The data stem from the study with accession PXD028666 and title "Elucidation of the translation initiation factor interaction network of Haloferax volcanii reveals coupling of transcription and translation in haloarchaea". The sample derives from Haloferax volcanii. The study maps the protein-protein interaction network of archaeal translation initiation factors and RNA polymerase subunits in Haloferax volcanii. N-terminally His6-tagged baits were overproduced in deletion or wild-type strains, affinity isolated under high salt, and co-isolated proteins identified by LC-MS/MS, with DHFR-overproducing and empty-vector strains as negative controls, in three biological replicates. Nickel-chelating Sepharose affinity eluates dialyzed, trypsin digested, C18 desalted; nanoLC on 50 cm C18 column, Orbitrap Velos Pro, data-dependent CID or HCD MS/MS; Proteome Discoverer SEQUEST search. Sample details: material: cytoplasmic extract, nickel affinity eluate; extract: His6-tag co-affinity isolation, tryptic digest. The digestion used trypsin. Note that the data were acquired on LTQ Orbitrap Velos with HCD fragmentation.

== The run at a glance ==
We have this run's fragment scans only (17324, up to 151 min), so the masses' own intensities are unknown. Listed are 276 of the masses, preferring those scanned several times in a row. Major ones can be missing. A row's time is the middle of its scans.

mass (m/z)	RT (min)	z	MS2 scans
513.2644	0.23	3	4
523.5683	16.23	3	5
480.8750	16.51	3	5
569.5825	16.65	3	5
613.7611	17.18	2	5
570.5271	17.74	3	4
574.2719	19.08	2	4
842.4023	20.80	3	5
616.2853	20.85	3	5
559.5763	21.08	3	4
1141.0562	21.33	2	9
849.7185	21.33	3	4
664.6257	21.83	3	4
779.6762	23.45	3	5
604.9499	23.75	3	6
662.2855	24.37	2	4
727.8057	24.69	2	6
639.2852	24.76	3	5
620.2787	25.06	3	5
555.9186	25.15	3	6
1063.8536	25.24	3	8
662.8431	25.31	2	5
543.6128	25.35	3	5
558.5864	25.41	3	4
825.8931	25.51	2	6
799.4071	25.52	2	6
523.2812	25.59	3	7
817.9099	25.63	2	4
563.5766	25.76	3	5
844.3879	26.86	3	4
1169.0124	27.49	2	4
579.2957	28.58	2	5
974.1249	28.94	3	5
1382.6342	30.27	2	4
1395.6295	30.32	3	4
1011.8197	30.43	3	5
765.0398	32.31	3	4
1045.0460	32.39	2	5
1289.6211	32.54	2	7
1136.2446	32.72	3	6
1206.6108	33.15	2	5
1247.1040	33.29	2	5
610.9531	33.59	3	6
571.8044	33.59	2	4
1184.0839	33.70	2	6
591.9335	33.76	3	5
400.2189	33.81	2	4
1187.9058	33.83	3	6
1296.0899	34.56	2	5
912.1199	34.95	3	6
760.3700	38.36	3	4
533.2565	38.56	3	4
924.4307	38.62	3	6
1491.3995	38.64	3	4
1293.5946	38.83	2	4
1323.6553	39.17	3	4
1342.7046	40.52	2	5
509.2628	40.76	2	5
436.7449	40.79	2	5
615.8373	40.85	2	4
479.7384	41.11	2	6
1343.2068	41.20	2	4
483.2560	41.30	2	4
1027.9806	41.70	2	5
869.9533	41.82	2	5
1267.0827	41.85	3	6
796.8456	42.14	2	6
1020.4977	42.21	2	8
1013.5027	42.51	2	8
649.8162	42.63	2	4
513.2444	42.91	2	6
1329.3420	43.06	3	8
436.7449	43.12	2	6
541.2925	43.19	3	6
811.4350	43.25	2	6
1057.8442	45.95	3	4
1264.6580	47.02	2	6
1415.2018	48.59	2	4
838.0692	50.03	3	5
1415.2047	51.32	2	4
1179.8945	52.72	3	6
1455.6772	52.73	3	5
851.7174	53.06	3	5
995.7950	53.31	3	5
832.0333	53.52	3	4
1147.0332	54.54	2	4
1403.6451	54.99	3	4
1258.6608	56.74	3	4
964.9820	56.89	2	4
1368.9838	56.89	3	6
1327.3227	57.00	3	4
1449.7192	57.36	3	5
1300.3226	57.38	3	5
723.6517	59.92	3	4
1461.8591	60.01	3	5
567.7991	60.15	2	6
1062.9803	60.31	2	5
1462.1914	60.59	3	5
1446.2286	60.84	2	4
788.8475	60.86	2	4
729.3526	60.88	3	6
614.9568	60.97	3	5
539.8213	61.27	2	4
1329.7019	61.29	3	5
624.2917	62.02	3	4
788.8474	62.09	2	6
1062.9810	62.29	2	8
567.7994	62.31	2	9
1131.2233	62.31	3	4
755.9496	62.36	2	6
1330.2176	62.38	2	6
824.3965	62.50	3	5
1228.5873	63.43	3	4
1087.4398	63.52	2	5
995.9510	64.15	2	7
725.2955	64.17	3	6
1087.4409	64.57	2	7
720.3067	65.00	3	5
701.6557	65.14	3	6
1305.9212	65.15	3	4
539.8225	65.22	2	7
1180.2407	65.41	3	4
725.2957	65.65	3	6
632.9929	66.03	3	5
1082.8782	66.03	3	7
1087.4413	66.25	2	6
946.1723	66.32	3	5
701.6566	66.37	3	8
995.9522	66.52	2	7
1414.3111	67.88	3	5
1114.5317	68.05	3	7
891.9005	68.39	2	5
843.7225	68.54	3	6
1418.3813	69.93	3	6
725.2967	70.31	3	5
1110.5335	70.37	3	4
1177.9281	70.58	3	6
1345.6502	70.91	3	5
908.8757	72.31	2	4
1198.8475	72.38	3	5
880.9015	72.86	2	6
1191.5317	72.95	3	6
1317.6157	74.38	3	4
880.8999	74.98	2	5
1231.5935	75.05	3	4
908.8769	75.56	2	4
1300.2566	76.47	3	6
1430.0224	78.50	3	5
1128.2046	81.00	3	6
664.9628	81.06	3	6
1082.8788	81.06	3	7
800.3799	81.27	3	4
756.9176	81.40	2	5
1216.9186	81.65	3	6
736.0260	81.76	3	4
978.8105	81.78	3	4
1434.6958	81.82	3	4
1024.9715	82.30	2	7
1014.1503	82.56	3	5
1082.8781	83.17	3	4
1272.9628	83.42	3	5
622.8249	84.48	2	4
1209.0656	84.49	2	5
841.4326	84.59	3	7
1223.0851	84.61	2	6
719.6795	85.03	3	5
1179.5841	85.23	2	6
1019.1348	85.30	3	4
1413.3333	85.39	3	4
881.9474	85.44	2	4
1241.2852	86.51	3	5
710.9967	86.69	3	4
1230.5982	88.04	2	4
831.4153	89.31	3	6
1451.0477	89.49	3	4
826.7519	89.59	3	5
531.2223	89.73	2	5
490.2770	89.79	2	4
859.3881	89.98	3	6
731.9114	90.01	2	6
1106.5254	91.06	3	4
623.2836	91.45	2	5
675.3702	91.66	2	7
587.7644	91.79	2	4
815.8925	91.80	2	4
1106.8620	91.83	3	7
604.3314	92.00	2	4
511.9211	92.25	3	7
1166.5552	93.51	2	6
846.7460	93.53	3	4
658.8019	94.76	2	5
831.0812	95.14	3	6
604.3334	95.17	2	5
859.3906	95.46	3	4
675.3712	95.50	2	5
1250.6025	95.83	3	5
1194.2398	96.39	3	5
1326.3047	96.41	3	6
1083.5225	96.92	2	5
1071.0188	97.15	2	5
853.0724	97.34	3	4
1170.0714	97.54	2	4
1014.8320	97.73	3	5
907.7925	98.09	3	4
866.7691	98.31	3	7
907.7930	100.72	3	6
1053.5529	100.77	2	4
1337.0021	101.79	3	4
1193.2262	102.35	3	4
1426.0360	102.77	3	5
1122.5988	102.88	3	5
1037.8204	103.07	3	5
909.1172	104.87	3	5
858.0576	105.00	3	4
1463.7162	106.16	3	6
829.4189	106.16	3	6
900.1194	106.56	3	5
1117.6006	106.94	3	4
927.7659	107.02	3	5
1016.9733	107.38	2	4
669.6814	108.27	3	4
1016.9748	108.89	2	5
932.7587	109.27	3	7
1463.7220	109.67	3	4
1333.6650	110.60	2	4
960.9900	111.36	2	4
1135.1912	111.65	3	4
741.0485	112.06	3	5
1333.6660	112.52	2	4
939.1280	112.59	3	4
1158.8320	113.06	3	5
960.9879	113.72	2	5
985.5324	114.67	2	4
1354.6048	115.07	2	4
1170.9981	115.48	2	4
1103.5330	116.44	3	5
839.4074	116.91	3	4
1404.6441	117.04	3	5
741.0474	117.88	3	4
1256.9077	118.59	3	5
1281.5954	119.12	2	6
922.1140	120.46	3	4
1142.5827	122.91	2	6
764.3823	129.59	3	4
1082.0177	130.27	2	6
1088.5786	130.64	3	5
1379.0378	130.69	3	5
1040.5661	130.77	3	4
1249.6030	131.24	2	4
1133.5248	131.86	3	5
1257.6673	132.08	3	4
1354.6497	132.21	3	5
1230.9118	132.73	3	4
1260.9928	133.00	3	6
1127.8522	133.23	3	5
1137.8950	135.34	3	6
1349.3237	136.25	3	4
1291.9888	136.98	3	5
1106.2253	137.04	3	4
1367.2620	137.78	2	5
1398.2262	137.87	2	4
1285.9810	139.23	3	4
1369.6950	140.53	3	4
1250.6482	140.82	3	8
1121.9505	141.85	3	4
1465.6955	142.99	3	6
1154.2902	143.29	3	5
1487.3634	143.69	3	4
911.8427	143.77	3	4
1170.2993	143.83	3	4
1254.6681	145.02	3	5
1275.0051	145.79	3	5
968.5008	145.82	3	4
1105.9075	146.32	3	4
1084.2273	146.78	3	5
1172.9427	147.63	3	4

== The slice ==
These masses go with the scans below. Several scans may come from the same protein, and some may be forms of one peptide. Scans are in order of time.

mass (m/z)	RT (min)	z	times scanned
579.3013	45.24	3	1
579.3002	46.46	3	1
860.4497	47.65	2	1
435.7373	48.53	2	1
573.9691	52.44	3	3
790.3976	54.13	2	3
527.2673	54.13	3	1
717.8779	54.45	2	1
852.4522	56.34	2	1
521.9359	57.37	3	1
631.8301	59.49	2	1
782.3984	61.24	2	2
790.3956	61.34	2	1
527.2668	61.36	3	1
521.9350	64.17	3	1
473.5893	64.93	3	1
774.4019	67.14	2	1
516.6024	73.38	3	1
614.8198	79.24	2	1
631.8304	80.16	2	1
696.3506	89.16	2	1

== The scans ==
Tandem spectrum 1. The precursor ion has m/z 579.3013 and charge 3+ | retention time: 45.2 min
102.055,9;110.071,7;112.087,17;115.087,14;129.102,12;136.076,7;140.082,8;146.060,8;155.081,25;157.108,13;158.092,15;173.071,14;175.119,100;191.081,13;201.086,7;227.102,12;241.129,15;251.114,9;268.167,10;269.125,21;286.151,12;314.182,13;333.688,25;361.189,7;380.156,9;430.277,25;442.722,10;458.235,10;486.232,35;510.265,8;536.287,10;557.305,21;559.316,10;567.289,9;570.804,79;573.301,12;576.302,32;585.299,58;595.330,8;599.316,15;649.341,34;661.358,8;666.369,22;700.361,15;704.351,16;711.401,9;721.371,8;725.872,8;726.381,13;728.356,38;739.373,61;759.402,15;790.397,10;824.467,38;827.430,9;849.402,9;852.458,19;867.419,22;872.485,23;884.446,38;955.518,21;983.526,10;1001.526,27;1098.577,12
Candidate peptides:
1. EREAVPGLW(+31.99)ATYRR	good, 90%
Source protein: NUDIX domain-containing protein (JK351_12485, A0A8T5C3S2)
Peak assignments: y1 = 175.119 | b7 = 739.373 | b5 = 585.299 | a8 = 824.467 | y6 = 884.446 | b4 = 486.232 | y5-NH3 = 649.341 | y9(2+) = 576.302 | PG internal = 155.081 | y5(2+) = 333.688 | y5 = 666.369 | y6-NH3 = 867.419 | a5 = 557.305 | b2-NH3 = 269.125 | b8 = 852.458 | immonium R-NH3 = 112.087 | y1-NH3 = 158.092 | y12(2+) M+1 = 726.381 | y1-H2O = 157.108 | precursor-H2O(3+) = 573.301 | b2 = 286.151 | y6(2+) = 442.722 | AVP internal = 268.167 | y13(3+) = 536.287 | a4 = 458.235 | a1 = 102.055 | b5-H2O = 567.289 | y4 = 595.330 | y12(2+) = 725.872 | y11(2+) = 661.358 | b7-H2O(2+) = 361.189 | immonium Y = 136.076 | EA internal = 201.086

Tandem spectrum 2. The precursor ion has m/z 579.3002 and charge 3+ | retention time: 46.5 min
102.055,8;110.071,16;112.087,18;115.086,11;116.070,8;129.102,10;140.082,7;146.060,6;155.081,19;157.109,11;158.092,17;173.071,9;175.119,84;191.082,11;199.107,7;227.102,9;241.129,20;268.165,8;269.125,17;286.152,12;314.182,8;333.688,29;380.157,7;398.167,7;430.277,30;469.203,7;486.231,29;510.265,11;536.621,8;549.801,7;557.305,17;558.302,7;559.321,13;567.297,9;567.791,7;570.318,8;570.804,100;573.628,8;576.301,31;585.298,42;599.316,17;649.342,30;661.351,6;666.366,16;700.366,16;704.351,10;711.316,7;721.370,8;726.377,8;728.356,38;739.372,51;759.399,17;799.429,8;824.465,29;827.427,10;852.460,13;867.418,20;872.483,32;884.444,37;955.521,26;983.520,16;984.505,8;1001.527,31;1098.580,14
The same precursor as scan 1. The peaks in common include that scan's b7, b8, y1, y5, y5(2+), y6, y9(2+) and y11(2+).
Candidate peptides:
1. EREAVPGLW(+31.99)ATYRR	good, 90%
Source protein: NUDIX domain-containing protein (JK351_12485, A0A8T5C3S2)
Peak assignments: y1 = 175.119 | b7 = 739.372 | b5 = 585.298 | y6 = 884.444 | y9(2+) = 576.301 | y5-NH3 = 649.342 | y5(2+) = 333.688 | b4 = 486.231 | a8 = 824.465 | y6-NH3 = 867.418 | PG internal = 155.081 | immonium R-NH3 = 112.087 | y1-NH3 = 158.092 | a5 = 557.305 | b2-NH3 = 269.125 | y5 = 666.366 | b8 = 852.460 | b2 = 286.152 | y1-H2O = 157.109 | precursor-NH3(3+) = 573.628 | AVP internal = 268.165 | a1 = 102.055 | y9-NH3(2+) = 567.791 | b3-NH3 = 398.167 | b4-NH3 = 469.203 | y11(2+) = 661.351

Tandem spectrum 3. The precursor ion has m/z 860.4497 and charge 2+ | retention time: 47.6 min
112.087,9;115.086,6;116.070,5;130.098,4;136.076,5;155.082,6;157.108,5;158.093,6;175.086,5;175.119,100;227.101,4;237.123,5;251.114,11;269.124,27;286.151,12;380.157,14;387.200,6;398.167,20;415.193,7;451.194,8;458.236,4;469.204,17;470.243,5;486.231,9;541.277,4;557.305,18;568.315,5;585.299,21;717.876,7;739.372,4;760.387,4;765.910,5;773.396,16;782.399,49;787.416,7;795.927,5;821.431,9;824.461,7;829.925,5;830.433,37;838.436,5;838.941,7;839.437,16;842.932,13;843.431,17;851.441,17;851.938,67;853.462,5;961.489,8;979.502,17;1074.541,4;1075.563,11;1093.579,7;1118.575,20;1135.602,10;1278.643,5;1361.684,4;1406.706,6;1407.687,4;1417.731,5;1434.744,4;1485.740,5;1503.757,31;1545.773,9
Relative to scan 2, the neutral mass is about 15.99 Da lighter. The peaks in common include scan 2's b2, b4, b5, b7 and y1.
Candidate peptides:
1. EREAVPGLW(+15.99)ATYRR	tentative, 60%
2. EREAVP(+15.99)GLWATYRR	speculative, 10%
Source protein: NUDIX domain-containing protein (JK351_12485, A0A8T5C3S2), if the peptide is right
Peak assignments, taking the likeliest candidate: y1 = 175.119 | precursor-NH3(2+) = 851.938 | b2-NH3 = 269.124 | b5 = 585.299 | b3-NH3 = 398.167 | y9-NH3 = 1118.575 | a5 = 557.305 | b4-NH3 = 469.204 | precursor-H2O(2+) = 851.441 | b13(2+) = 773.396 | b2 = 286.151 | y9 = 1135.602 | b4 = 486.231 | b13 = 1545.773 | immonium R-NH3 = 112.087 | y12(2+) = 717.876 | y13-NH3(2+) = 787.416 | b3 = 415.193 | a3 = 387.200 | PG internal = 155.082 | y1-NH3 = 158.093 | PGLW(+15.99) internal = 470.243 | y1-H2O = 157.108 | y13(2+) = 795.927 | immonium Y = 136.076 | y12-NH3 = 1417.731 | a4 = 458.236 | PGLW(+15.99)A internal = 541.277 | b7 = 739.372 | y12 = 1434.744

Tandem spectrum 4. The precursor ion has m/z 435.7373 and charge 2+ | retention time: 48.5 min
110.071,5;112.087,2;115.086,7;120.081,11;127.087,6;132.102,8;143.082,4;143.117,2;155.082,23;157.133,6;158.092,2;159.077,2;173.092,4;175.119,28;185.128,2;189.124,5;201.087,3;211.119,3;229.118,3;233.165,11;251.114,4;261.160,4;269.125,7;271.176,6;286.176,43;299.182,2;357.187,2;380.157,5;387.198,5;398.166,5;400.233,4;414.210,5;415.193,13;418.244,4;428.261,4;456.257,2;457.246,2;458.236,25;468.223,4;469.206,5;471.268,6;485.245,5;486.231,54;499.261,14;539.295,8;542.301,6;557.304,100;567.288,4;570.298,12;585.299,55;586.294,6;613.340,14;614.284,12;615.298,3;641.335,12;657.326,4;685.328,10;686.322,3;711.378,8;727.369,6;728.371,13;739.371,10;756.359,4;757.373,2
Compared with scan 2, the neutral mass is about 865.42 Da lighter. Recurring here: that scan's b4, b5 and b7.
Candidate peptides:
1. EREAVPGL	firm, 98%
Source protein: NUDIX domain-containing protein (JK351_12485, A0A8T5C3S2)
Peak assignments: a5 = 557.304 | b5 = 585.299 | b4 = 486.231 | y3 = 286.176 | a4 = 458.236 | b3 = 415.193 | b7 = 739.371 | a7 = 711.378 | y1 = 132.102 | b2-NH3 = 269.125 | b3-NH3 = 398.166 | a3 = 387.198 | y2 = 189.124 | b4-NH3 = 469.206 | b4-H2O = 468.223 | b5-H2O = 567.288 | immonium R-NH3 = 112.087 | REA internal = 357.187 | REAV internal = 456.257

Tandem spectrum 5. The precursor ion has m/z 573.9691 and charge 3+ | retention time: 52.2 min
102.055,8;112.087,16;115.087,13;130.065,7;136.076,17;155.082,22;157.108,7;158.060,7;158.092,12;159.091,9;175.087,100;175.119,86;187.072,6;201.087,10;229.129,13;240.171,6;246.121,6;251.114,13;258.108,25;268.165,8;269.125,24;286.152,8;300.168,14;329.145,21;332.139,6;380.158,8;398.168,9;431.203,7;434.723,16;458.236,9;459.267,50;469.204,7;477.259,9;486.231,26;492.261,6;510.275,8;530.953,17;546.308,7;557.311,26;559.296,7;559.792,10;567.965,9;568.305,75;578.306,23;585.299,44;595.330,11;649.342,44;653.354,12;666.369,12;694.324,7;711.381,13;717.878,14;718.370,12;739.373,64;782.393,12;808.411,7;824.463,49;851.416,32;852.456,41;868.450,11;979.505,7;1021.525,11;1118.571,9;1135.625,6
Relative to scan 2, the neutral mass is about 15.99 Da lighter. The peaks in common include that scan's b2, b4, b5, b7, b8, y1 and y5. Shifted by that mass, divided by the ion's charge: scan 2's y6 to 868.450, y9(2+) to 568.305, y11(2+) to 653.354.
Candidate peptides:
1. EREAVPGLW(+15.99)ATYRR	fair, 75%
Source protein: NUDIX domain-containing protein (JK351_12485, A0A8T5C3S2), if the peptide is right
Peak assignments: y1 = 175.119 | y9(2+) = 568.305 | b7 = 739.373 | a8 = 824.463 | b5 = 585.299 | y5-NH3 = 649.342 | b8 = 852.456 | y6-NH3 = 851.416 | b4 = 486.231 | b2-NH3 = 269.125 | y4-NH3 = 578.306 | PG internal = 155.082 | y13(3+) = 530.953 | immonium Y = 136.076 | y6(2+) = 434.723 | immonium R-NH3 = 112.087 | y12(2+) = 717.878 | a7 = 711.381 | y1-NH3 = 158.092 | y5 = 666.369 | y11(2+) = 653.354 | y8-NH3 = 1021.525 | y6 = 868.450 | y4 = 595.330 | EA internal = 201.087 | y9-NH3(2+) = 559.792 | y9-NH3 = 1118.571 | a4 = 458.236 | y3-NH3 = 477.259 | immonium W = 159.091 | precursor-H2O(3+) = 567.965 | b3-NH3 = 398.168 | a1 = 102.055 | AVP internal = 268.165 | b2 = 286.152 | b4-NH3 = 469.204 | y9-H2O(2+) = 559.296 | y1-H2O = 157.108

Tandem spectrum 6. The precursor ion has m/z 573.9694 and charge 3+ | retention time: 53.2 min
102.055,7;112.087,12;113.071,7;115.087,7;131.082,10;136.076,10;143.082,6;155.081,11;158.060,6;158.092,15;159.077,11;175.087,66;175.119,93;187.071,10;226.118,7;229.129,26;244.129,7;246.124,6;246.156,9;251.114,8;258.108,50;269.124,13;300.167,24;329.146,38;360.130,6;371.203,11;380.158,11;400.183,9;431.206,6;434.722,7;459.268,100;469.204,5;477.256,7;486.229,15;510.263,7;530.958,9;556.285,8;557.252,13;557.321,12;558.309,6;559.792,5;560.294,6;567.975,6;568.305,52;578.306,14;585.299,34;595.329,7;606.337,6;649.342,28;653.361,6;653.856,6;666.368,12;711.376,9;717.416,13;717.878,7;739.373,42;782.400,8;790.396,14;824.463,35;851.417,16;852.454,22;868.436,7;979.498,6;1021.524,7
Compared with scan 2, this peptide measures about 15.99 Da lighter. Shared peaks include scan 2's b4, b5, b7, b8, y1 and y5. Moved by the same mass, divided by the ion's charge: scan 2's y6 to 868.436, y9(2+) to 568.305, y11(2+) to 653.361.
Candidate peptides:
1. EREAVPGLW(+15.99)ATYRR	fair, 75%
Source protein: NUDIX domain-containing protein (JK351_12485, A0A8T5C3S2), if the peptide is right
Peak assignments: y1 = 175.119 | y9(2+) = 568.305 | b7 = 739.373 | a8 = 824.463 | b5 = 585.299 | y5-NH3 = 649.342 | b8 = 852.454 | y6-NH3 = 851.417 | b4 = 486.229 | y1-NH3 = 158.092 | y4-NH3 = 578.306 | b2-NH3 = 269.124 | y5 = 666.368 | immonium R-NH3 = 112.087 | PG internal = 155.081 | immonium Y = 136.076 | a7 = 711.376 | y13(3+) = 530.958 | y6(2+) = 434.722 | y8-NH3 = 1021.524 | y6 = 868.436 | y12(2+) = 717.878 | y3-NH3 = 477.256 | y4 = 595.329 | a1 = 102.055 | y11(2+) = 653.361 | y9-NH3(2+) M+1 = 560.294 | precursor-H2O(3+) = 567.975 | b4-NH3 = 469.204 | y9-NH3(2+) = 559.792

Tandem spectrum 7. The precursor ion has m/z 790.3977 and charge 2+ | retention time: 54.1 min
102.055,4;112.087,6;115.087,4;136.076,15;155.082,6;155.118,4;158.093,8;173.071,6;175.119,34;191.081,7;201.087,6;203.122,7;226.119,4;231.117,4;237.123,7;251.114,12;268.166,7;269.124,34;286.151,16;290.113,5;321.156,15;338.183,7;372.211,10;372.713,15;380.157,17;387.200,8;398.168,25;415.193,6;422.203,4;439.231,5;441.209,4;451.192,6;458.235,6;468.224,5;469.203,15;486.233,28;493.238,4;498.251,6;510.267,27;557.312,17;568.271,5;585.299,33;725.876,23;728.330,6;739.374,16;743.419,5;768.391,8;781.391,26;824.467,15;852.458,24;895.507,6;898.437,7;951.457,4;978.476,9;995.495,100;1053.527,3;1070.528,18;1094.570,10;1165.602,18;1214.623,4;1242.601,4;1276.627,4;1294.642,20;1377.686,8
Relative to scan 2, the neutral mass is about 156.10 Da lighter. Recurring here: that scan's b2, b4, b5, b7, b8 and y1. Shifted by that mass, divided by the ion's charge: that scan's y5 to 510.267 (y4 here), y6 to 728.330 (y5 here), y9(2+) to 498.251 (y8(2+) here).
Candidate peptides:
1. EREAVPGLW(+31.99)ATYR	good, 90%
Source protein: NUDIX domain-containing protein (JK351_12485, A0A8T5C3S2)
Peak assignments: y8 = 995.495 | b2-NH3 = 269.124 | y1 = 175.119 | b5 = 585.299 | b4 = 486.233 | y4 = 510.267 | precursor-H2O(2+) = 781.391 | b3-NH3 = 398.168 | b8 = 852.458 | y12(2+) = 725.876 | y11 = 1294.642 | b9 = 1070.528 | y10 = 1165.602 | b2 = 286.151 | b7 = 739.374 | a8 = 824.467 | b4-NH3 = 469.203 | immonium Y = 136.076 | y2-NH3 = 321.156 | y9 = 1094.570 | y8-NH3 = 978.476 | y1-NH3 = 158.093 | a3 = 387.200 | AVP internal = 268.166 | y7 = 898.437 | y2 = 338.183 | immonium R-NH3 = 112.087 | b3 = 415.193 | PG internal = 155.082 | EA internal = 201.087 | a4 = 458.235 | y5 = 728.330 | y8(2+) = 498.251 | y3 = 439.231 | b5-NH3 = 568.271 | b4-H2O = 468.224 | W(+31.99)A internal = 290.113 | a1 = 102.055 | b11 = 1242.601 | y4-NH3 = 493.238 | y11-H2O = 1276.627 | a11 = 1214.623 | y7-NH3(2+) = 441.209 | y3-NH3 = 422.203

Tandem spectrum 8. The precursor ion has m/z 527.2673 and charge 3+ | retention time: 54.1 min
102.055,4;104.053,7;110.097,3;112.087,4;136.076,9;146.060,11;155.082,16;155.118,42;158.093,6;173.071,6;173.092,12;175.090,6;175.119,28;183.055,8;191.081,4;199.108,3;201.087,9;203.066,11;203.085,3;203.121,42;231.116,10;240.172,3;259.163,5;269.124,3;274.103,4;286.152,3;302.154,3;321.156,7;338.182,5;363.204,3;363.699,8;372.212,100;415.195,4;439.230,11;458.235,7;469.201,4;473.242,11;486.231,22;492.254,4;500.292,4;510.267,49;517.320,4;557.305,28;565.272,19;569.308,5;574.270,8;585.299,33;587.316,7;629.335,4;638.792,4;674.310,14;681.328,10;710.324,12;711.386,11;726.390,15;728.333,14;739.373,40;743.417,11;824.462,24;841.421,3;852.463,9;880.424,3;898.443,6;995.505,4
Same neutral mass as scan 7, at another charge and at about the same time. Shared peaks include that scan's b8, y1, y2, y3, y4, y5, y7 and y8.
Candidate peptides:
1. EREAVPGLW(+31.99)ATYR	good, 90%
Source protein: NUDIX domain-containing protein (JK351_12485, A0A8T5C3S2)
Peak assignments: y4 = 510.267 | b7 = 739.373 | b5 = 585.299 | a5 = 557.305 | y1 = 175.119 | a8 = 824.462 | b4 = 486.231 | y5 = 728.333 | y5-H2O = 710.324 | y3 = 439.230 | immonium Y = 136.076 | b8 = 852.463 | y2-NH3 = 321.156 | a4 = 458.235 | y1-NH3 = 158.093 | y7 = 898.443 | y2 = 338.182 | a1 = 102.055 | immonium R-NH3 = 112.087 | y4-H2O = 492.254 | b3 = 415.195 | b4-NH3 = 469.201 | y8 = 995.505 | y6 = 841.421 | b2-NH3 = 269.124 | b2 = 286.152 | y7-H2O = 880.424

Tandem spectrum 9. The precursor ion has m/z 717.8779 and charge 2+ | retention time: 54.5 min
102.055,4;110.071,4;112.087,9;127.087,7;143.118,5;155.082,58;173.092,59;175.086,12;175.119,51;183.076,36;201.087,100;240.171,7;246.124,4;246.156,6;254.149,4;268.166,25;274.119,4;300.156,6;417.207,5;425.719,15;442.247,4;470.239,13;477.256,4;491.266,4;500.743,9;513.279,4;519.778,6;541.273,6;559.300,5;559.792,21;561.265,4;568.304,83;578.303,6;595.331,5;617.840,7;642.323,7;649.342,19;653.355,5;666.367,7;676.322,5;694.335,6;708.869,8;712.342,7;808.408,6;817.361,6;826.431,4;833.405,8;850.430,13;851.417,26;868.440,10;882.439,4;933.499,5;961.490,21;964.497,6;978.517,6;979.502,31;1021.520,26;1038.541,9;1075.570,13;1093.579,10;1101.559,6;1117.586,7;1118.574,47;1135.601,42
Against scan 1, this peptide measures about 301.14 Da lighter. The peaks in common include scan 1's y1, y4 and y5.
Candidate peptides:
1. EAVPGLW(+15.99)ATYRR	good, 90%
Source protein: NUDIX domain-containing protein (JK351_12485, A0A8T5C3S2)
Peak assignments: b2 = 201.087 | y9(2+) = 568.304 | a2 = 173.092 | PG internal = 155.082 | y1 = 175.119 | y9-NH3 = 1118.574 | y9 = 1135.601 | b2-H2O = 183.076 | y6-NH3 = 851.417 | y8-NH3 = 1021.520 | AVP internal = 268.166 | y9-NH3(2+) = 559.792 | y5-NH3 = 649.342 | y6-H2O(2+) = 425.719 | PGLW(+15.99) internal = 470.239 | y6-H2O = 850.430 | y6 = 868.440 | immonium R-NH3 = 112.087 | y8 = 1038.541 | precursor-H2O(2+) = 708.869 | PG-CO internal = 127.087 | y10(2+) = 617.840 | y5 = 666.367 | y9-H2O = 1117.586 | PGLW(+15.99)AT internal = 642.323 | y7-NH3 = 964.497 | PGLW(+15.99)A internal = 541.273 | y8(2+) = 519.778 | y4-NH3 = 578.303 | b3 = 300.156 | y9-H2O(2+) = 559.300 | y11(2+) = 653.355 | y4 = 595.331 | W(+15.99)A internal = 274.119 | y3-NH3 = 477.256 | a1 = 102.055 | y7(2+) = 491.266 | W(+15.99)A-CO internal = 246.124 | VPG internal = 254.149

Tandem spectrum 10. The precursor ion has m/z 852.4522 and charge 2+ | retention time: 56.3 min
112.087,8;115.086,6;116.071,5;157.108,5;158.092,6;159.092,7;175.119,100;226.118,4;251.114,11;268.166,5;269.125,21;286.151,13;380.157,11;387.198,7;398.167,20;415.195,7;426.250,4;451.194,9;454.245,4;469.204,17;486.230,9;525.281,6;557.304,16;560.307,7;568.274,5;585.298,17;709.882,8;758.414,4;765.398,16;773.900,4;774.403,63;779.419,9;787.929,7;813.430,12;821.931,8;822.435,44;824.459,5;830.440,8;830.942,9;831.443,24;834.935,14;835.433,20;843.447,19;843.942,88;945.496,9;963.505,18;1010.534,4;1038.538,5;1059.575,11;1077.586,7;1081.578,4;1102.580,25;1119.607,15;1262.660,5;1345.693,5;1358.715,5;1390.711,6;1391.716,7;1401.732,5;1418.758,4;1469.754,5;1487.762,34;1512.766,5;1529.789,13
Compared with scan 2, this peptide measures about 31.99 Da lighter. Shared peaks include scan 2's b2, b4, b5 and y1. Shifted by that mass, divided by the ion's charge: that scan's y9(2+) to 560.307.
Candidate peptides:
1. EREAVPGLWATYRR	firm, 99%
Source protein: NUDIX domain-containing protein (JK351_12485, A0A8T5C3S2)
Peak assignments: y1 = 175.119 | precursor-NH3(2+) = 843.942 | y9-NH3 = 1102.580 | b2-NH3 = 269.125 | b3-NH3 = 398.167 | b8-NH3 = 835.433 | precursor-H2O(2+) = 843.447 | b4-NH3 = 469.204 | b5 = 585.298 | b13(2+) = 765.398 | a5 = 557.304 | y9 = 1119.607 | b2 = 286.151 | b13 = 1529.789 | y13-NH3(2+) = 779.419 | b4 = 486.230 | immonium R-NH3 = 112.087 | y12(2+) = 709.882 | b3 = 415.195 | y13(2+) = 787.929 | immonium W = 159.092 | a3 = 387.198 | y9(2+) = 560.307 | PGLWA internal = 525.281 | y1-NH3 = 158.092 | b13-NH3 = 1512.766 | y12-NH3 = 1401.732 | AVP internal = 268.166 | y1-H2O = 157.108 | b5-NH3 = 568.274 | b9 = 1038.538 | y12 = 1418.758 | PGLW internal = 454.245

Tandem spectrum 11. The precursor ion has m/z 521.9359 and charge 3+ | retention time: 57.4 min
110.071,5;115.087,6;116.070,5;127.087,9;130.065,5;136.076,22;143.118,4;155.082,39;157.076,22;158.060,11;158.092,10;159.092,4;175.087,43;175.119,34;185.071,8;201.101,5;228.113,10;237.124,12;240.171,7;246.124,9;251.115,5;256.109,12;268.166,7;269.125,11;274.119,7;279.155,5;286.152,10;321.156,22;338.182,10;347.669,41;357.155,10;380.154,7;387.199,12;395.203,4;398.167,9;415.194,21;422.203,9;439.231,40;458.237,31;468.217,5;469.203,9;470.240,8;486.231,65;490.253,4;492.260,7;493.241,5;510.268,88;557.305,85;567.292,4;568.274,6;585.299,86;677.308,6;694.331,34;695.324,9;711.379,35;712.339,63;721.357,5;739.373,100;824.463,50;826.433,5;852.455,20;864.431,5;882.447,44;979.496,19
Compared with scan 8, this peptide measures about 15.99 Da lighter. The peaks in common include that scan's b4, b5, b7, b8, y1, y2, y3 and y4. Shifted by that mass: that scan's y5 to 712.339, y7 to 882.447, y8 to 979.496.
Candidate peptides:
1. EREAVPGLW(+15.99)ATYR	good, 90%
Source protein: NUDIX domain-containing protein (JK351_12485, A0A8T5C3S2)
Peak assignments: b7 = 739.373 | y4 = 510.268 | b5 = 585.299 | a5 = 557.305 | b4 = 486.231 | y5 = 712.339 | a8 = 824.463 | y7 = 882.447 | y5-H2O(2+) = 347.669 | y3 = 439.231 | PG internal = 155.082 | a7 = 711.379 | y5-H2O = 694.331 | y1 = 175.119 | a4 = 458.237 | immonium Y = 136.076 | y2-NH3 = 321.156 | b3 = 415.194 | b8 = 852.455 | y8 = 979.496 | a3 = 387.199 | b2-NH3 = 269.125 | y2 = 338.182 | b2 = 286.152 | y1-NH3 = 158.092 | PG-CO internal = 127.087 | b3-NH3 = 398.167 | W(+15.99)A-CO internal = 246.124 | b4-NH3 = 469.203 | y3-NH3 = 422.203 | PGLW(+15.99) internal = 470.240 | AVP internal = 268.166 | y4-H2O = 492.260 | W(+15.99)A internal = 274.119 | b5-NH3 = 568.274 | y7-H2O = 864.431 | b7-H2O = 721.357 | b4-H2O = 468.217 | y4-NH3 = 493.241 | immonium W = 159.092 | b5-H2O = 567.292 | y8(2+) = 490.253

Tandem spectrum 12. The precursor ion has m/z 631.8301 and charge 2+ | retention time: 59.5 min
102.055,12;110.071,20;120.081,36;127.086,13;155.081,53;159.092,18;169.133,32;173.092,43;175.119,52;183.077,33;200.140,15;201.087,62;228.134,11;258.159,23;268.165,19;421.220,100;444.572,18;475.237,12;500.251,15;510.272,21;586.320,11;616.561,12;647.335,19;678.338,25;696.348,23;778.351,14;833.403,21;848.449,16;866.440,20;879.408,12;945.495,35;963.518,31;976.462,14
Relative to scan 9, this peptide measures about 172.10 Da lighter. Shared peaks include that scan's b2 and y1. Moved by the same mass: that scan's y6 to 696.348 (y5 here), y8 to 866.440 (y7 here), y9 to 963.518 (y8 here).
Candidate peptides:
1. EAVPGLWATYR	firm, 99%
Source protein: NUDIX domain-containing protein (JK351_12485, A0A8T5C3S2)
Peak assignments: y3-H2O = 421.220 | b2 = 201.087 | PG internal = 155.081 | y1 = 175.119 | a2 = 173.092 | y8-H2O = 945.495 | b2-H2O = 183.077 | y8 = 963.518 | y5-H2O = 678.338 | y5 = 696.348 | y4 = 510.272 | y7 = 866.440 | AVP internal = 268.165 | immonium W = 159.092 | y7-H2O = 848.449 | PG-CO internal = 127.086 | a1 = 102.055

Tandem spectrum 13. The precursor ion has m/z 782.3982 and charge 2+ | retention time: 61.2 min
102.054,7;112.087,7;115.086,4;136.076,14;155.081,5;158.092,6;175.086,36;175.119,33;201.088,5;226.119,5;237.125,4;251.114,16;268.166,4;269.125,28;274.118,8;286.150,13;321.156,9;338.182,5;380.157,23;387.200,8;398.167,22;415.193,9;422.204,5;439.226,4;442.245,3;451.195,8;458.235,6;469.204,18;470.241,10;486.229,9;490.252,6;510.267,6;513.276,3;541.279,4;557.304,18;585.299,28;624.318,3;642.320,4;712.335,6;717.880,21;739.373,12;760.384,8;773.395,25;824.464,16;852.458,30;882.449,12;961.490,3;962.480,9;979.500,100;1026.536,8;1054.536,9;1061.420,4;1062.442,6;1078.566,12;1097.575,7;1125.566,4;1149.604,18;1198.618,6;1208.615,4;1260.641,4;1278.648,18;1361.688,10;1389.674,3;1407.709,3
Same neutral mass as scan 11, at another charge, but 4 min later. Shared peaks include that scan's y1, y2, y3, y4, y5, y7, y8 and y8(2+).
Candidate peptides:
1. EREAVPGLW(+15.99)ATYR	good, 90%
Source protein: NUDIX domain-containing protein (JK351_12485, A0A8T5C3S2)
Peak assignments: y8 = 979.500 | y1 = 175.119 | b8 = 852.458 | b2-NH3 = 269.125 | b5 = 585.299 | precursor-H2O(2+) = 773.395 | b3-NH3 = 398.167 | y12(2+) = 717.880 | a5 = 557.304 | b4-NH3 = 469.204 | y10 = 1149.604 | y11 = 1278.648 | a8 = 824.464 | immonium Y = 136.076 | b2 = 286.150 | b7 = 739.373 | y7 = 882.449 | y9 = 1078.566 | PGLW(+15.99) internal = 470.241 | a12 = 1361.688 | b3 = 415.193 | y8-NH3 = 962.480 | b9 = 1054.536 | y2-NH3 = 321.156 | b4 = 486.229 | a9 = 1026.536 | a3 = 387.200 | W(+15.99)A internal = 274.118 | a1 = 102.054 | immonium R-NH3 = 112.087 | a10 = 1097.575 | y1-NH3 = 158.092 | a4 = 458.235 | y5 = 712.335 | y8(2+) = 490.252 | y4 = 510.267 | PG internal = 155.081 | y2 = 338.182 | EA internal = 201.088 | y3-NH3 = 422.204 | b11-H2O = 1208.615 | y11-H2O = 1260.641 | AVP internal = 268.166 | PGLW(+15.99)AT internal = 642.320 | PGLW(+15.99)A internal = 541.279 | b10 = 1125.566 | y3 = 439.226 | b12 = 1389.674 | y8-H2O = 961.490

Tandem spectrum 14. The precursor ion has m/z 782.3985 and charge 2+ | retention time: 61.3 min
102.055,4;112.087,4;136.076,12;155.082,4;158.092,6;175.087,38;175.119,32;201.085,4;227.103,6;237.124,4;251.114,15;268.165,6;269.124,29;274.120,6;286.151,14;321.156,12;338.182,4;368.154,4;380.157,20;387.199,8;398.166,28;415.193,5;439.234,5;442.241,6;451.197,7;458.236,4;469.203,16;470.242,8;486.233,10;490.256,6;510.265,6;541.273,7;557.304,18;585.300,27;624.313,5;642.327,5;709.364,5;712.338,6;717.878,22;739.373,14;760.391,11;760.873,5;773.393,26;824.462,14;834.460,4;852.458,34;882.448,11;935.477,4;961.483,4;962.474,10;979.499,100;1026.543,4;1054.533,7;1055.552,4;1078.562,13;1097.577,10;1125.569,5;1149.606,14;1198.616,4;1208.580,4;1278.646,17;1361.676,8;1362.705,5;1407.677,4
The same precursor as scan 13 and at about the same time. Recurring here: that scan's y5, y7, y8, y8(2+), y9, y10, y11 and y12(2+).
Candidate peptides:
1. EREAVPGLW(+15.99)ATYR	good, 90%
Source protein: NUDIX domain-containing protein (JK351_12485, A0A8T5C3S2)
Peak assignments: y8 = 979.499 | b8 = 852.458 | y1 = 175.119 | b2-NH3 = 269.124 | b3-NH3 = 398.166 | b5 = 585.300 | precursor-H2O(2+) = 773.393 | y12(2+) = 717.878 | a5 = 557.304 | y11 = 1278.646 | b4-NH3 = 469.203 | y10 = 1149.606 | a8 = 824.462 | b2 = 286.151 | b7 = 739.373 | y9 = 1078.562 | immonium Y = 136.076 | y2-NH3 = 321.156 | y7 = 882.448 | b4 = 486.233 | y8-NH3 = 962.474 | a10 = 1097.577 | PGLW(+15.99) internal = 470.242 | a3 = 387.199 | b9 = 1054.533 | PGLW(+15.99)A internal = 541.273 | AVP internal = 268.165 | y8(2+) = 490.256 | y4 = 510.265 | y1-NH3 = 158.092 | W(+15.99)A internal = 274.120 | y5 = 712.338 | y3 = 439.234 | b3 = 415.193 | b10 = 1125.569 | y12-NH3(2+) = 709.364 | PGLW(+15.99)AT internal = 642.327 | EA internal = 201.085 | a1 = 102.055 | y8-H2O = 961.483 | a4 = 458.236 | a9 = 1026.543 | PG internal = 155.082 | immonium R-NH3 = 112.087 | y2 = 338.182

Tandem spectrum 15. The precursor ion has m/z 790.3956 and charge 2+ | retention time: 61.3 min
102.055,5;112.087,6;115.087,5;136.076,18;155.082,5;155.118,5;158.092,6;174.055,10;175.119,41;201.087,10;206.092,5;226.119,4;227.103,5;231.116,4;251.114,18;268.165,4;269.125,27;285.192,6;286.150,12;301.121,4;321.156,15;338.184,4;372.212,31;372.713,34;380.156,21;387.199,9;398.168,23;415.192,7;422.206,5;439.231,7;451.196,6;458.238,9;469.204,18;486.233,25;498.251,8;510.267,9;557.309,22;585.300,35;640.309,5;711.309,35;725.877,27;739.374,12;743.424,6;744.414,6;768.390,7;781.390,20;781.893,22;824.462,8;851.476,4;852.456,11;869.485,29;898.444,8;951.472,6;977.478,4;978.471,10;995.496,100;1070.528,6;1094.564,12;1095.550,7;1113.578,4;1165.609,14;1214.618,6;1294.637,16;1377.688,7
Same neutral mass as scan 8, at another charge, but 7 min later. Shared peaks include that scan's b7, b8, y1, y2, y3, y4, y7 and y8.
Candidate peptides:
1. EREAVPGLW(+31.99)ATYR	good, 90%
Source protein: NUDIX domain-containing protein (JK351_12485, A0A8T5C3S2)
Peak assignments: y8 = 995.496 | y1 = 175.119 | b5 = 585.300 | y5-NH3 = 711.309 | y12(2+) = 725.877 | b2-NH3 = 269.125 | b4 = 486.233 | b3-NH3 = 398.168 | precursor-H2O(2+) M+1 = 781.893 | a5 = 557.309 | precursor-H2O(2+) = 781.390 | immonium Y = 136.076 | b4-NH3 = 469.204 | y11 = 1294.637 | y2-NH3 = 321.156 | y10 = 1165.609 | b2 = 286.150 | b7 = 739.374 | y9 = 1094.564 | b8 = 852.456 | EA internal = 201.087 | y8-NH3 = 978.471 | a4 = 458.238 | y4 = 510.267 | a3 = 387.199 | y7 = 898.444 | y8(2+) = 498.251 | a8 = 824.462 | b3 = 415.192 | y3 = 439.231 | y1-NH3 = 158.092 | immonium R-NH3 = 112.087 | b9 = 1070.528 | y3-NH3 = 422.206 | PG internal = 155.082 | a1 = 102.055 | y8-H2O = 977.478 | y2 = 338.184 | AVP internal = 268.165

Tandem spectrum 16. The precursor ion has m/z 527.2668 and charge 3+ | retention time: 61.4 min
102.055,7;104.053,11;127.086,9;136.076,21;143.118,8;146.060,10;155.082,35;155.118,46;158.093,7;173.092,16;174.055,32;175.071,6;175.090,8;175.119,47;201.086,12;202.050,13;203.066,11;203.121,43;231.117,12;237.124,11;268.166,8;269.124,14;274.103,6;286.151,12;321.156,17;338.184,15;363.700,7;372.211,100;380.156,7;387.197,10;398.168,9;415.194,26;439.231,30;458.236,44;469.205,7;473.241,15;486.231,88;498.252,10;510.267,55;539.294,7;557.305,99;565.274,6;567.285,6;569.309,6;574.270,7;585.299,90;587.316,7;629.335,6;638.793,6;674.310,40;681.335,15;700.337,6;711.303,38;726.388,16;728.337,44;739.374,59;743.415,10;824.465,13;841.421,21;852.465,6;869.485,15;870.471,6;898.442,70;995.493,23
The same precursor as scan 8, but 7 min later. The peaks in common include scan 8's y1, y2, y3, y4, y5, y6, y7 and y8.
Candidate peptides:
1. EREAVPGLW(+31.99)ATYR	good, 90%
Source protein: NUDIX domain-containing protein (JK351_12485, A0A8T5C3S2)
Peak assignments: a5 = 557.305 | b5 = 585.299 | b4 = 486.231 | y7 = 898.442 | b7 = 739.374 | y4 = 510.267 | y1 = 175.119 | y5 = 728.337 | a4 = 458.236 | y5-NH3 = 711.303 | PG internal = 155.082 | y3 = 439.231 | b3 = 415.194 | y8 = 995.493 | y6 = 841.421 | immonium Y = 136.076 | y2-NH3 = 321.156 | AT internal = 173.092 | y2 = 338.184 | b2-NH3 = 269.124 | a8 = 824.465 | EA internal = 201.086 | b2 = 286.151 | y8(2+) = 498.252 | a3 = 387.197 | b3-NH3 = 398.168 | PG-CO internal = 127.086 | AVP internal = 268.166 | y1-NH3 = 158.093 | a1 = 102.055 | b4-NH3 = 469.205 | b8 = 852.465 | b5-H2O = 567.285

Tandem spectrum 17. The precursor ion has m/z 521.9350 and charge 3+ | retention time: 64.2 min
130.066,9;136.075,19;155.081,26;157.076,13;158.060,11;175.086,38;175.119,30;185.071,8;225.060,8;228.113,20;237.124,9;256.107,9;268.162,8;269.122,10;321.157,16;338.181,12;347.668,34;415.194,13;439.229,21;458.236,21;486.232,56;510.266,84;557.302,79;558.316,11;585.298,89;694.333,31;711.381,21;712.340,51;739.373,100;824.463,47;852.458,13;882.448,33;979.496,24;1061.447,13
The same neutral mass as scan 14, in a different charge state, but 3 min later. Recurring here: scan 14's b8, y1, y2, y3, y4, y5, y7 and y8.
Candidate peptides:
1. EREAVPGLW(+15.99)ATYR	good, 90%
Source protein: NUDIX domain-containing protein (JK351_12485, A0A8T5C3S2)
Peak assignments: b7 = 739.373 | b5 = 585.298 | y4 = 510.266 | a5 = 557.302 | b4 = 486.232 | y5 = 712.340 | a8 = 824.463 | y5-H2O(2+) = 347.668 | y7 = 882.448 | y5-H2O = 694.333 | y1 = 175.119 | PG internal = 155.081 | y8 = 979.496 | a4 = 458.236 | y3 = 439.229 | a7 = 711.381 | immonium Y = 136.075 | y2-NH3 = 321.157 | b3 = 415.194 | b8 = 852.458 | y2 = 338.181 | b2-NH3 = 269.122

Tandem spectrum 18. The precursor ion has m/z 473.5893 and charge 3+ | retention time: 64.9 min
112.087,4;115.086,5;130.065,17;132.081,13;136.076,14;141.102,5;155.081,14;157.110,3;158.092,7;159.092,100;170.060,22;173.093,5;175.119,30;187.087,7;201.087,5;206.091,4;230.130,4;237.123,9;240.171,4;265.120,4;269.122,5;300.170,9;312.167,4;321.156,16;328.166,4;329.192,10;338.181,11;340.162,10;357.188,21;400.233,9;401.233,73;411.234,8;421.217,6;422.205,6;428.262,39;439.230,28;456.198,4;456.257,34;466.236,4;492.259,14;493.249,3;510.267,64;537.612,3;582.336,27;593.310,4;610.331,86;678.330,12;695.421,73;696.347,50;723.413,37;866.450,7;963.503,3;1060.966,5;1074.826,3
Relative to scan 12, the neutral mass is about 156.10 Da heavier. The peaks in common include that scan's y1, y4, y5, y7 and y8. Shifted by that mass: scan 12's b2 to 357.188 (b3 here).
Candidate peptides:
1. REAVPGLWATYR	firm, 99%
Source protein: NUDIX domain-containing protein (JK351_12485, A0A8T5C3S2)
Peak assignments: immonium W = 159.092 | b6 = 610.331 | a7 = 695.421 | y4 = 510.267 | y5 = 696.347 | a4 = 428.262 | b7 = 723.413 | b4 = 456.257 | y1 = 175.119 | y3 = 439.230 | a6 = 582.336 | b3 = 357.188 | y2-NH3 = 321.156 | PG internal = 155.081 | immonium Y = 136.076 | y4-H2O = 492.259 | y5-H2O = 678.330 | y2 = 338.181 | a3 = 329.192 | b3-NH3 = 340.162 | TY-CO internal = 237.123 | LW internal = 300.170 | y1-NH3 = 158.092 | y7 = 866.450 | y3-H2O = 421.217 | y3-NH3 = 422.205 | b2-NH3 = 269.122 | EA internal = 201.087 | AT internal = 173.093 | immonium R-NH3 = 112.087 | TY internal = 265.120 | y8 = 963.503 | y1-H2O = 157.110

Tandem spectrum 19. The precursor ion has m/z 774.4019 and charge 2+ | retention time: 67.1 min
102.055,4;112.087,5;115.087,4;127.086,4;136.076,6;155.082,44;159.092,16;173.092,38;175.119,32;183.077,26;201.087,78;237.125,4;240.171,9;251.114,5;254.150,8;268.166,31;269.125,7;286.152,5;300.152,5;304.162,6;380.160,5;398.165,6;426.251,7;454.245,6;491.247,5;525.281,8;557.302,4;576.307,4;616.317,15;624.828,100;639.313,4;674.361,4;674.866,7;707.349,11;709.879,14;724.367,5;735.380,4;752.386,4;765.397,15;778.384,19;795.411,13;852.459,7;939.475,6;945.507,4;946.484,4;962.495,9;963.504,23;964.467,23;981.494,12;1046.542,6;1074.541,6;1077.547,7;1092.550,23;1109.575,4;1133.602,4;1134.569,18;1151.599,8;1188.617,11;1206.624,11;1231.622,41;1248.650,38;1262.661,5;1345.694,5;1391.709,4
Against scan 13, the neutral mass is about 15.99 Da lighter. Shared peaks include that scan's b2, b8 and y1. Moved by the same mass, divided by the ion's charge: that scan's b10 to 1109.575, y8 to 963.504, y10 to 1133.602, y11 to 1262.661, y12(2+) to 709.879.
Candidate peptides:
1. EREAVPGLWATYR	firm, 99%
Source protein: NUDIX domain-containing protein (JK351_12485, A0A8T5C3S2)
Peak assignments: y1 = 175.119 | AVP internal = 268.166 | y8 = 963.504 | b10-NH3 = 1092.550 | immonium W = 159.092 | precursor-H2O(2+) = 765.397 | y12(2+) = 709.879 | PGLWA internal = 525.281 | VPG internal = 254.150 | b2-NH3 = 269.125 | b8 = 852.459 | PGLW internal = 454.245 | immonium Y = 136.076 | b3-NH3 = 398.165 | immonium R-NH3 = 112.087 | b2 = 286.152 | y11 = 1262.661 | y8-NH3 = 946.484 | y10 = 1133.602 | y8-H2O = 945.507 | a1 = 102.055 | b10 = 1109.575

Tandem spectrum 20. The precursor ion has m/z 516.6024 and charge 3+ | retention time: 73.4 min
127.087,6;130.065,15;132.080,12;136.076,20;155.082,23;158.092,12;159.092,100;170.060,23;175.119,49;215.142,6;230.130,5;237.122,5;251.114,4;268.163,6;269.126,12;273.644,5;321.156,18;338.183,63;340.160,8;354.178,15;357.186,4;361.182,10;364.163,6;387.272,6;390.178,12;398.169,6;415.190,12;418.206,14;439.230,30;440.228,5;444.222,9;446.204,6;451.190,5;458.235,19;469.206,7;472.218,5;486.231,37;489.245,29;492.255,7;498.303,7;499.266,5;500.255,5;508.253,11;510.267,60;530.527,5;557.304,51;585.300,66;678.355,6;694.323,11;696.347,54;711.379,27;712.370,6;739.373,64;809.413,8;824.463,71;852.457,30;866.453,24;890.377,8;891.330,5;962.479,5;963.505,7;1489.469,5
The same neutral mass as scan 19, at another charge, but 6 min later. The peaks in common include scan 19's b8, y1 and y8.
Candidate peptides:
1. EREAVPGLWATYR	firm, 99%
Source protein: NUDIX domain-containing protein (JK351_12485, A0A8T5C3S2)
Peak assignments: immonium W = 159.092 | a8 = 824.463 | b5 = 585.300 | b7 = 739.373 | y2 = 338.183 | y4 = 510.267 | y5 = 696.347 | a5 = 557.304 | y1 = 175.119 | b4 = 486.231 | b8 = 852.457 | y3 = 439.230 | a7 = 711.379 | y7 = 866.453 | PG internal = 155.082 | immonium Y = 136.076 | a4 = 458.235 | y2-NH3 = 321.156 | y1-NH3 = 158.092 | b3 = 415.190 | b2-NH3 = 269.126 | b7-H2O(2+) = 361.182 | y5-NH3(2+) = 340.160 | y8 = 963.505 | y4-H2O = 492.255 | b4-NH3 = 469.206 | b3-NH3 = 398.169 | PG-CO internal = 127.087 | AVP internal = 268.163 | REA internal = 357.186

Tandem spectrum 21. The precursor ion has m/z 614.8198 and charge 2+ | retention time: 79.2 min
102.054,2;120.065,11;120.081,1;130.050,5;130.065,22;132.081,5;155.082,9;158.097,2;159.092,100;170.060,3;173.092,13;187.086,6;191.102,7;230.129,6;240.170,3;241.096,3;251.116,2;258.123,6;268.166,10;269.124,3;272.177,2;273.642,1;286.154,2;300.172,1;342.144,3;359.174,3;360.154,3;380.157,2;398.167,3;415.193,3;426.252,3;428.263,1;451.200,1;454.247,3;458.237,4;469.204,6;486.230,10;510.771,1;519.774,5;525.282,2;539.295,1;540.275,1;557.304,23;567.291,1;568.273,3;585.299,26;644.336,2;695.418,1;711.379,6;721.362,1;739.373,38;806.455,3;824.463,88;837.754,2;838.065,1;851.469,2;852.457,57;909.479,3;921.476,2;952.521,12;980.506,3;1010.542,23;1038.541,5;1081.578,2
Relative to scan 20, this peptide measures about 319.16 Da lighter. Shared peaks include that scan's b3, b4, b5, b7 and b8. Moved by the same mass: scan 20's y3 to 120.065 (y1 here), y4 to 191.102 (y2 here), y8 to 644.336 (y6 here).
Candidate peptides:
1. EREAVPGLWAT	firm, 99%
Source protein: NUDIX domain-containing protein (JK351_12485, A0A8T5C3S2)
Peak assignments: immonium W = 159.092 | a8 = 824.463 | b8 = 852.457 | b7 = 739.373 | b5 = 585.299 | a5 = 557.304 | a9 = 1010.542 | y2-H2O = 173.092 | y1 = 120.065 | AVP internal = 268.166 | b4 = 486.230 | PG internal = 155.082 | y2 = 191.102 | WA-CO internal = 230.129 | b4-NH3 = 469.204 | a7 = 711.379 | WA internal = 258.123 | b9(2+) = 519.774 | b9 = 1038.541 | a4 = 458.237 | b3 = 415.193 | y3-H2O = 359.174 | PGLW internal = 454.247 | b5-NH3 = 568.273 | b2-NH3 = 269.124 | b3-NH3 = 398.167 | PGLWA internal = 525.282 | y10-H2O = 1081.578 | a1 = 102.054 | LW-CO internal = 272.177 | y6 = 644.336 | b2 = 286.154 | b9-H2O(2+) = 510.771 | LW internal = 300.172 | b7-H2O = 721.362 | b5-H2O = 567.291

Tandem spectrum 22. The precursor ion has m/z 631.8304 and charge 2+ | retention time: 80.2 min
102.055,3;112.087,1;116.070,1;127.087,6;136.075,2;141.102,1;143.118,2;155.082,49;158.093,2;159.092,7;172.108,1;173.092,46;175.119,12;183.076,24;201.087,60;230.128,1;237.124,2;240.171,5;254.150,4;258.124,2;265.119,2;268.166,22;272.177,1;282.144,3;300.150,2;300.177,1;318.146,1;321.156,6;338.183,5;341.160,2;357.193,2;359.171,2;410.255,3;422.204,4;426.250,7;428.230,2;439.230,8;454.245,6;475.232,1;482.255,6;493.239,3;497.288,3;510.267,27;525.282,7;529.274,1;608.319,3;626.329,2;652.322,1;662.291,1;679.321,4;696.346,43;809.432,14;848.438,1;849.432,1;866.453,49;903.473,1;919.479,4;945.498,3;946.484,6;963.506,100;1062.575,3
Same precursor as scan 12, but 21 min later. Shared peaks include scan 12's b2, y1, y4, y5, y7 and y8.
Candidate peptides:
1. EAVPGLWATYR	firm, 99%
Source protein: NUDIX domain-containing protein (JK351_12485, A0A8T5C3S2)
Peak assignments: y8 = 963.506 | b2 = 201.087 | y7 = 866.453 | PG internal = 155.082 | a2 = 173.092 | y5 = 696.346 | y4 = 510.267 | b2-H2O = 183.076 | AVP internal = 268.166 | y6 = 809.432 | y1 = 175.119 | y3 = 439.230 | PGLWA internal = 525.282 | immonium W = 159.092 | PG-CO internal = 127.087 | y8(2+) = 482.255 | y8-NH3 = 946.484 | PGLW internal = 454.245 | y2-NH3 = 321.156 | y2 = 338.183 | VPG internal = 254.150 | y5-NH3 = 679.321 | y3-NH3 = 422.204 | a1 = 102.055 | y9 = 1062.575 | y8-H2O = 945.498 | b3-H2O = 282.144 | y4-NH3 = 493.239 | GLW internal = 357.193 | WAT internal = 359.171 | WA internal = 258.124 | immonium Y = 136.075 | PGLWAT internal = 626.329 | y1-NH3 = 158.093 | WAT-H2O internal = 341.160 | TY internal = 265.119 | GLWA internal = 428.230 | TY-CO internal = 237.124 | y7-NH3 = 849.432 | immonium R-NH3 = 112.087 | WA-CO internal = 230.128 | y7-H2O = 848.438

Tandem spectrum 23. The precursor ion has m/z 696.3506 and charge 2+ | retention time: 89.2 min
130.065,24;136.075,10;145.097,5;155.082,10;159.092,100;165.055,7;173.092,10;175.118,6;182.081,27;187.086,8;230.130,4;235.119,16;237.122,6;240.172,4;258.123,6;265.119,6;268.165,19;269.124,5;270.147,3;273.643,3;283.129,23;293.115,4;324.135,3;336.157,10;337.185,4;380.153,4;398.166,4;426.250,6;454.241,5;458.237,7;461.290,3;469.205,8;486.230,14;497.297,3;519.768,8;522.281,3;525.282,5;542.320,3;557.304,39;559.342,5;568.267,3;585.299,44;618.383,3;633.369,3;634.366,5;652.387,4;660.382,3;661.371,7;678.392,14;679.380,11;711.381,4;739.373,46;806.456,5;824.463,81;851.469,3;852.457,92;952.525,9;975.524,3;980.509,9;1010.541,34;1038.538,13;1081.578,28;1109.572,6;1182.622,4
Against scan 20, the neutral mass is about 156.10 Da lighter. The peaks in common include that scan's b4, b5, b7 and b8. Moved by the same mass: scan 20's y2 to 182.081 (y1 here), y3 to 283.129 (y2 here).
Candidate peptides:
1. EREAVPGLWATY	firm, 98%
Source protein: NUDIX domain-containing protein (JK351_12485, A0A8T5C3S2)
Peak assignments: immonium W = 159.092 | b8 = 852.457 | a8 = 824.463 | b7 = 739.373 | b5 = 585.299 | a5 = 557.304 | a9 = 1010.541 | a10 = 1081.578 | y1 = 182.081 | y2 = 283.129 | AVP internal = 268.165 | b4 = 486.230 | b9 = 1038.538 | immonium Y = 136.075 | AT internal = 173.092 | y3-H2O = 336.157 | PG internal = 155.082 | b9(2+) = 519.768 | b4-NH3 = 469.205 | a4 = 458.237 | WA internal = 258.123 | y2-H2O = 265.119 | b10 = 1109.572 | PGLWA internal = 525.282 | AT-CO internal = 145.097 | PGLW internal = 454.241 | b2-NH3 = 269.124 | a7 = 711.381 | b3-NH3 = 398.166 | WA-CO internal = 230.130 | b5-NH3 = 568.267

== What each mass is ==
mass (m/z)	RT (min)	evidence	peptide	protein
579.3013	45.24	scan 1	EREAVPGLW(+31.99)ATYRR	NUDIX domain-containing protein (A0A8T5C3S2)
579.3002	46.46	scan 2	EREAVPGLW(+31.99)ATYRR	NUDIX domain-containing protein (A0A8T5C3S2)
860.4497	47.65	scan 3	EREAVPGLW(+15.99)ATYRR (uncertain)	NUDIX domain-containing protein (A0A8T5C3S2), if the peptide is right
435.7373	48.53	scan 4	EREAVPGL	NUDIX domain-containing protein (A0A8T5C3S2)
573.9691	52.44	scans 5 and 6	EREAVPGLW(+15.99)ATYRR (uncertain)	NUDIX domain-containing protein (A0A8T5C3S2), if the peptide is right
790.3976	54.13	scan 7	EREAVPGLW(+31.99)ATYR	NUDIX domain-containing protein (A0A8T5C3S2)
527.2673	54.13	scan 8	EREAVPGLW(+31.99)ATYR	NUDIX domain-containing protein (A0A8T5C3S2)
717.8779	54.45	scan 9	EAVPGLW(+15.99)ATYRR	NUDIX domain-containing protein (A0A8T5C3S2)
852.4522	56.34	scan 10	EREAVPGLWATYRR	NUDIX domain-containing protein (A0A8T5C3S2)
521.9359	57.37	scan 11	EREAVPGLW(+15.99)ATYR	NUDIX domain-containing protein (A0A8T5C3S2)
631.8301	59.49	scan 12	EAVPGLWATYR	NUDIX domain-containing protein (A0A8T5C3S2)
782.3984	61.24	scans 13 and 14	EREAVPGLW(+15.99)ATYR	NUDIX domain-containing protein (A0A8T5C3S2)
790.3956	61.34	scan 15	EREAVPGLW(+31.99)ATYR	NUDIX domain-containing protein (A0A8T5C3S2)
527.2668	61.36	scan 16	EREAVPGLW(+31.99)ATYR	NUDIX domain-containing protein (A0A8T5C3S2)
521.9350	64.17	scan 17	EREAVPGLW(+15.99)ATYR	NUDIX domain-containing protein (A0A8T5C3S2)
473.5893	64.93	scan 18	REAVPGLWATYR	NUDIX domain-containing protein (A0A8T5C3S2)
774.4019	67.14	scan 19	EREAVPGLWATYR	NUDIX domain-containing protein (A0A8T5C3S2)
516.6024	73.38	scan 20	EREAVPGLWATYR	NUDIX domain-containing protein (A0A8T5C3S2)
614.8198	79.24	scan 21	EREAVPGLWAT	NUDIX domain-containing protein (A0A8T5C3S2)
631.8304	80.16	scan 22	EAVPGLWATYR	NUDIX domain-containing protein (A0A8T5C3S2)
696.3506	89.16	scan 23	EREAVPGLWATY	NUDIX domain-containing protein (A0A8T5C3S2)

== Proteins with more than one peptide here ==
- Scans 1, 2, 4, 7, 8, 9, 10, 11, 12, 13, 14, 15, 16, 17, 18, 19, 20, 21, 22 and 23: 8 peptides of NUDIX domain-containing protein (JK351_12485, A0A8T5C3S2). These scans cover residues 115-128 of its 413 residues. Scans 3, 5 and 6 may belong here too.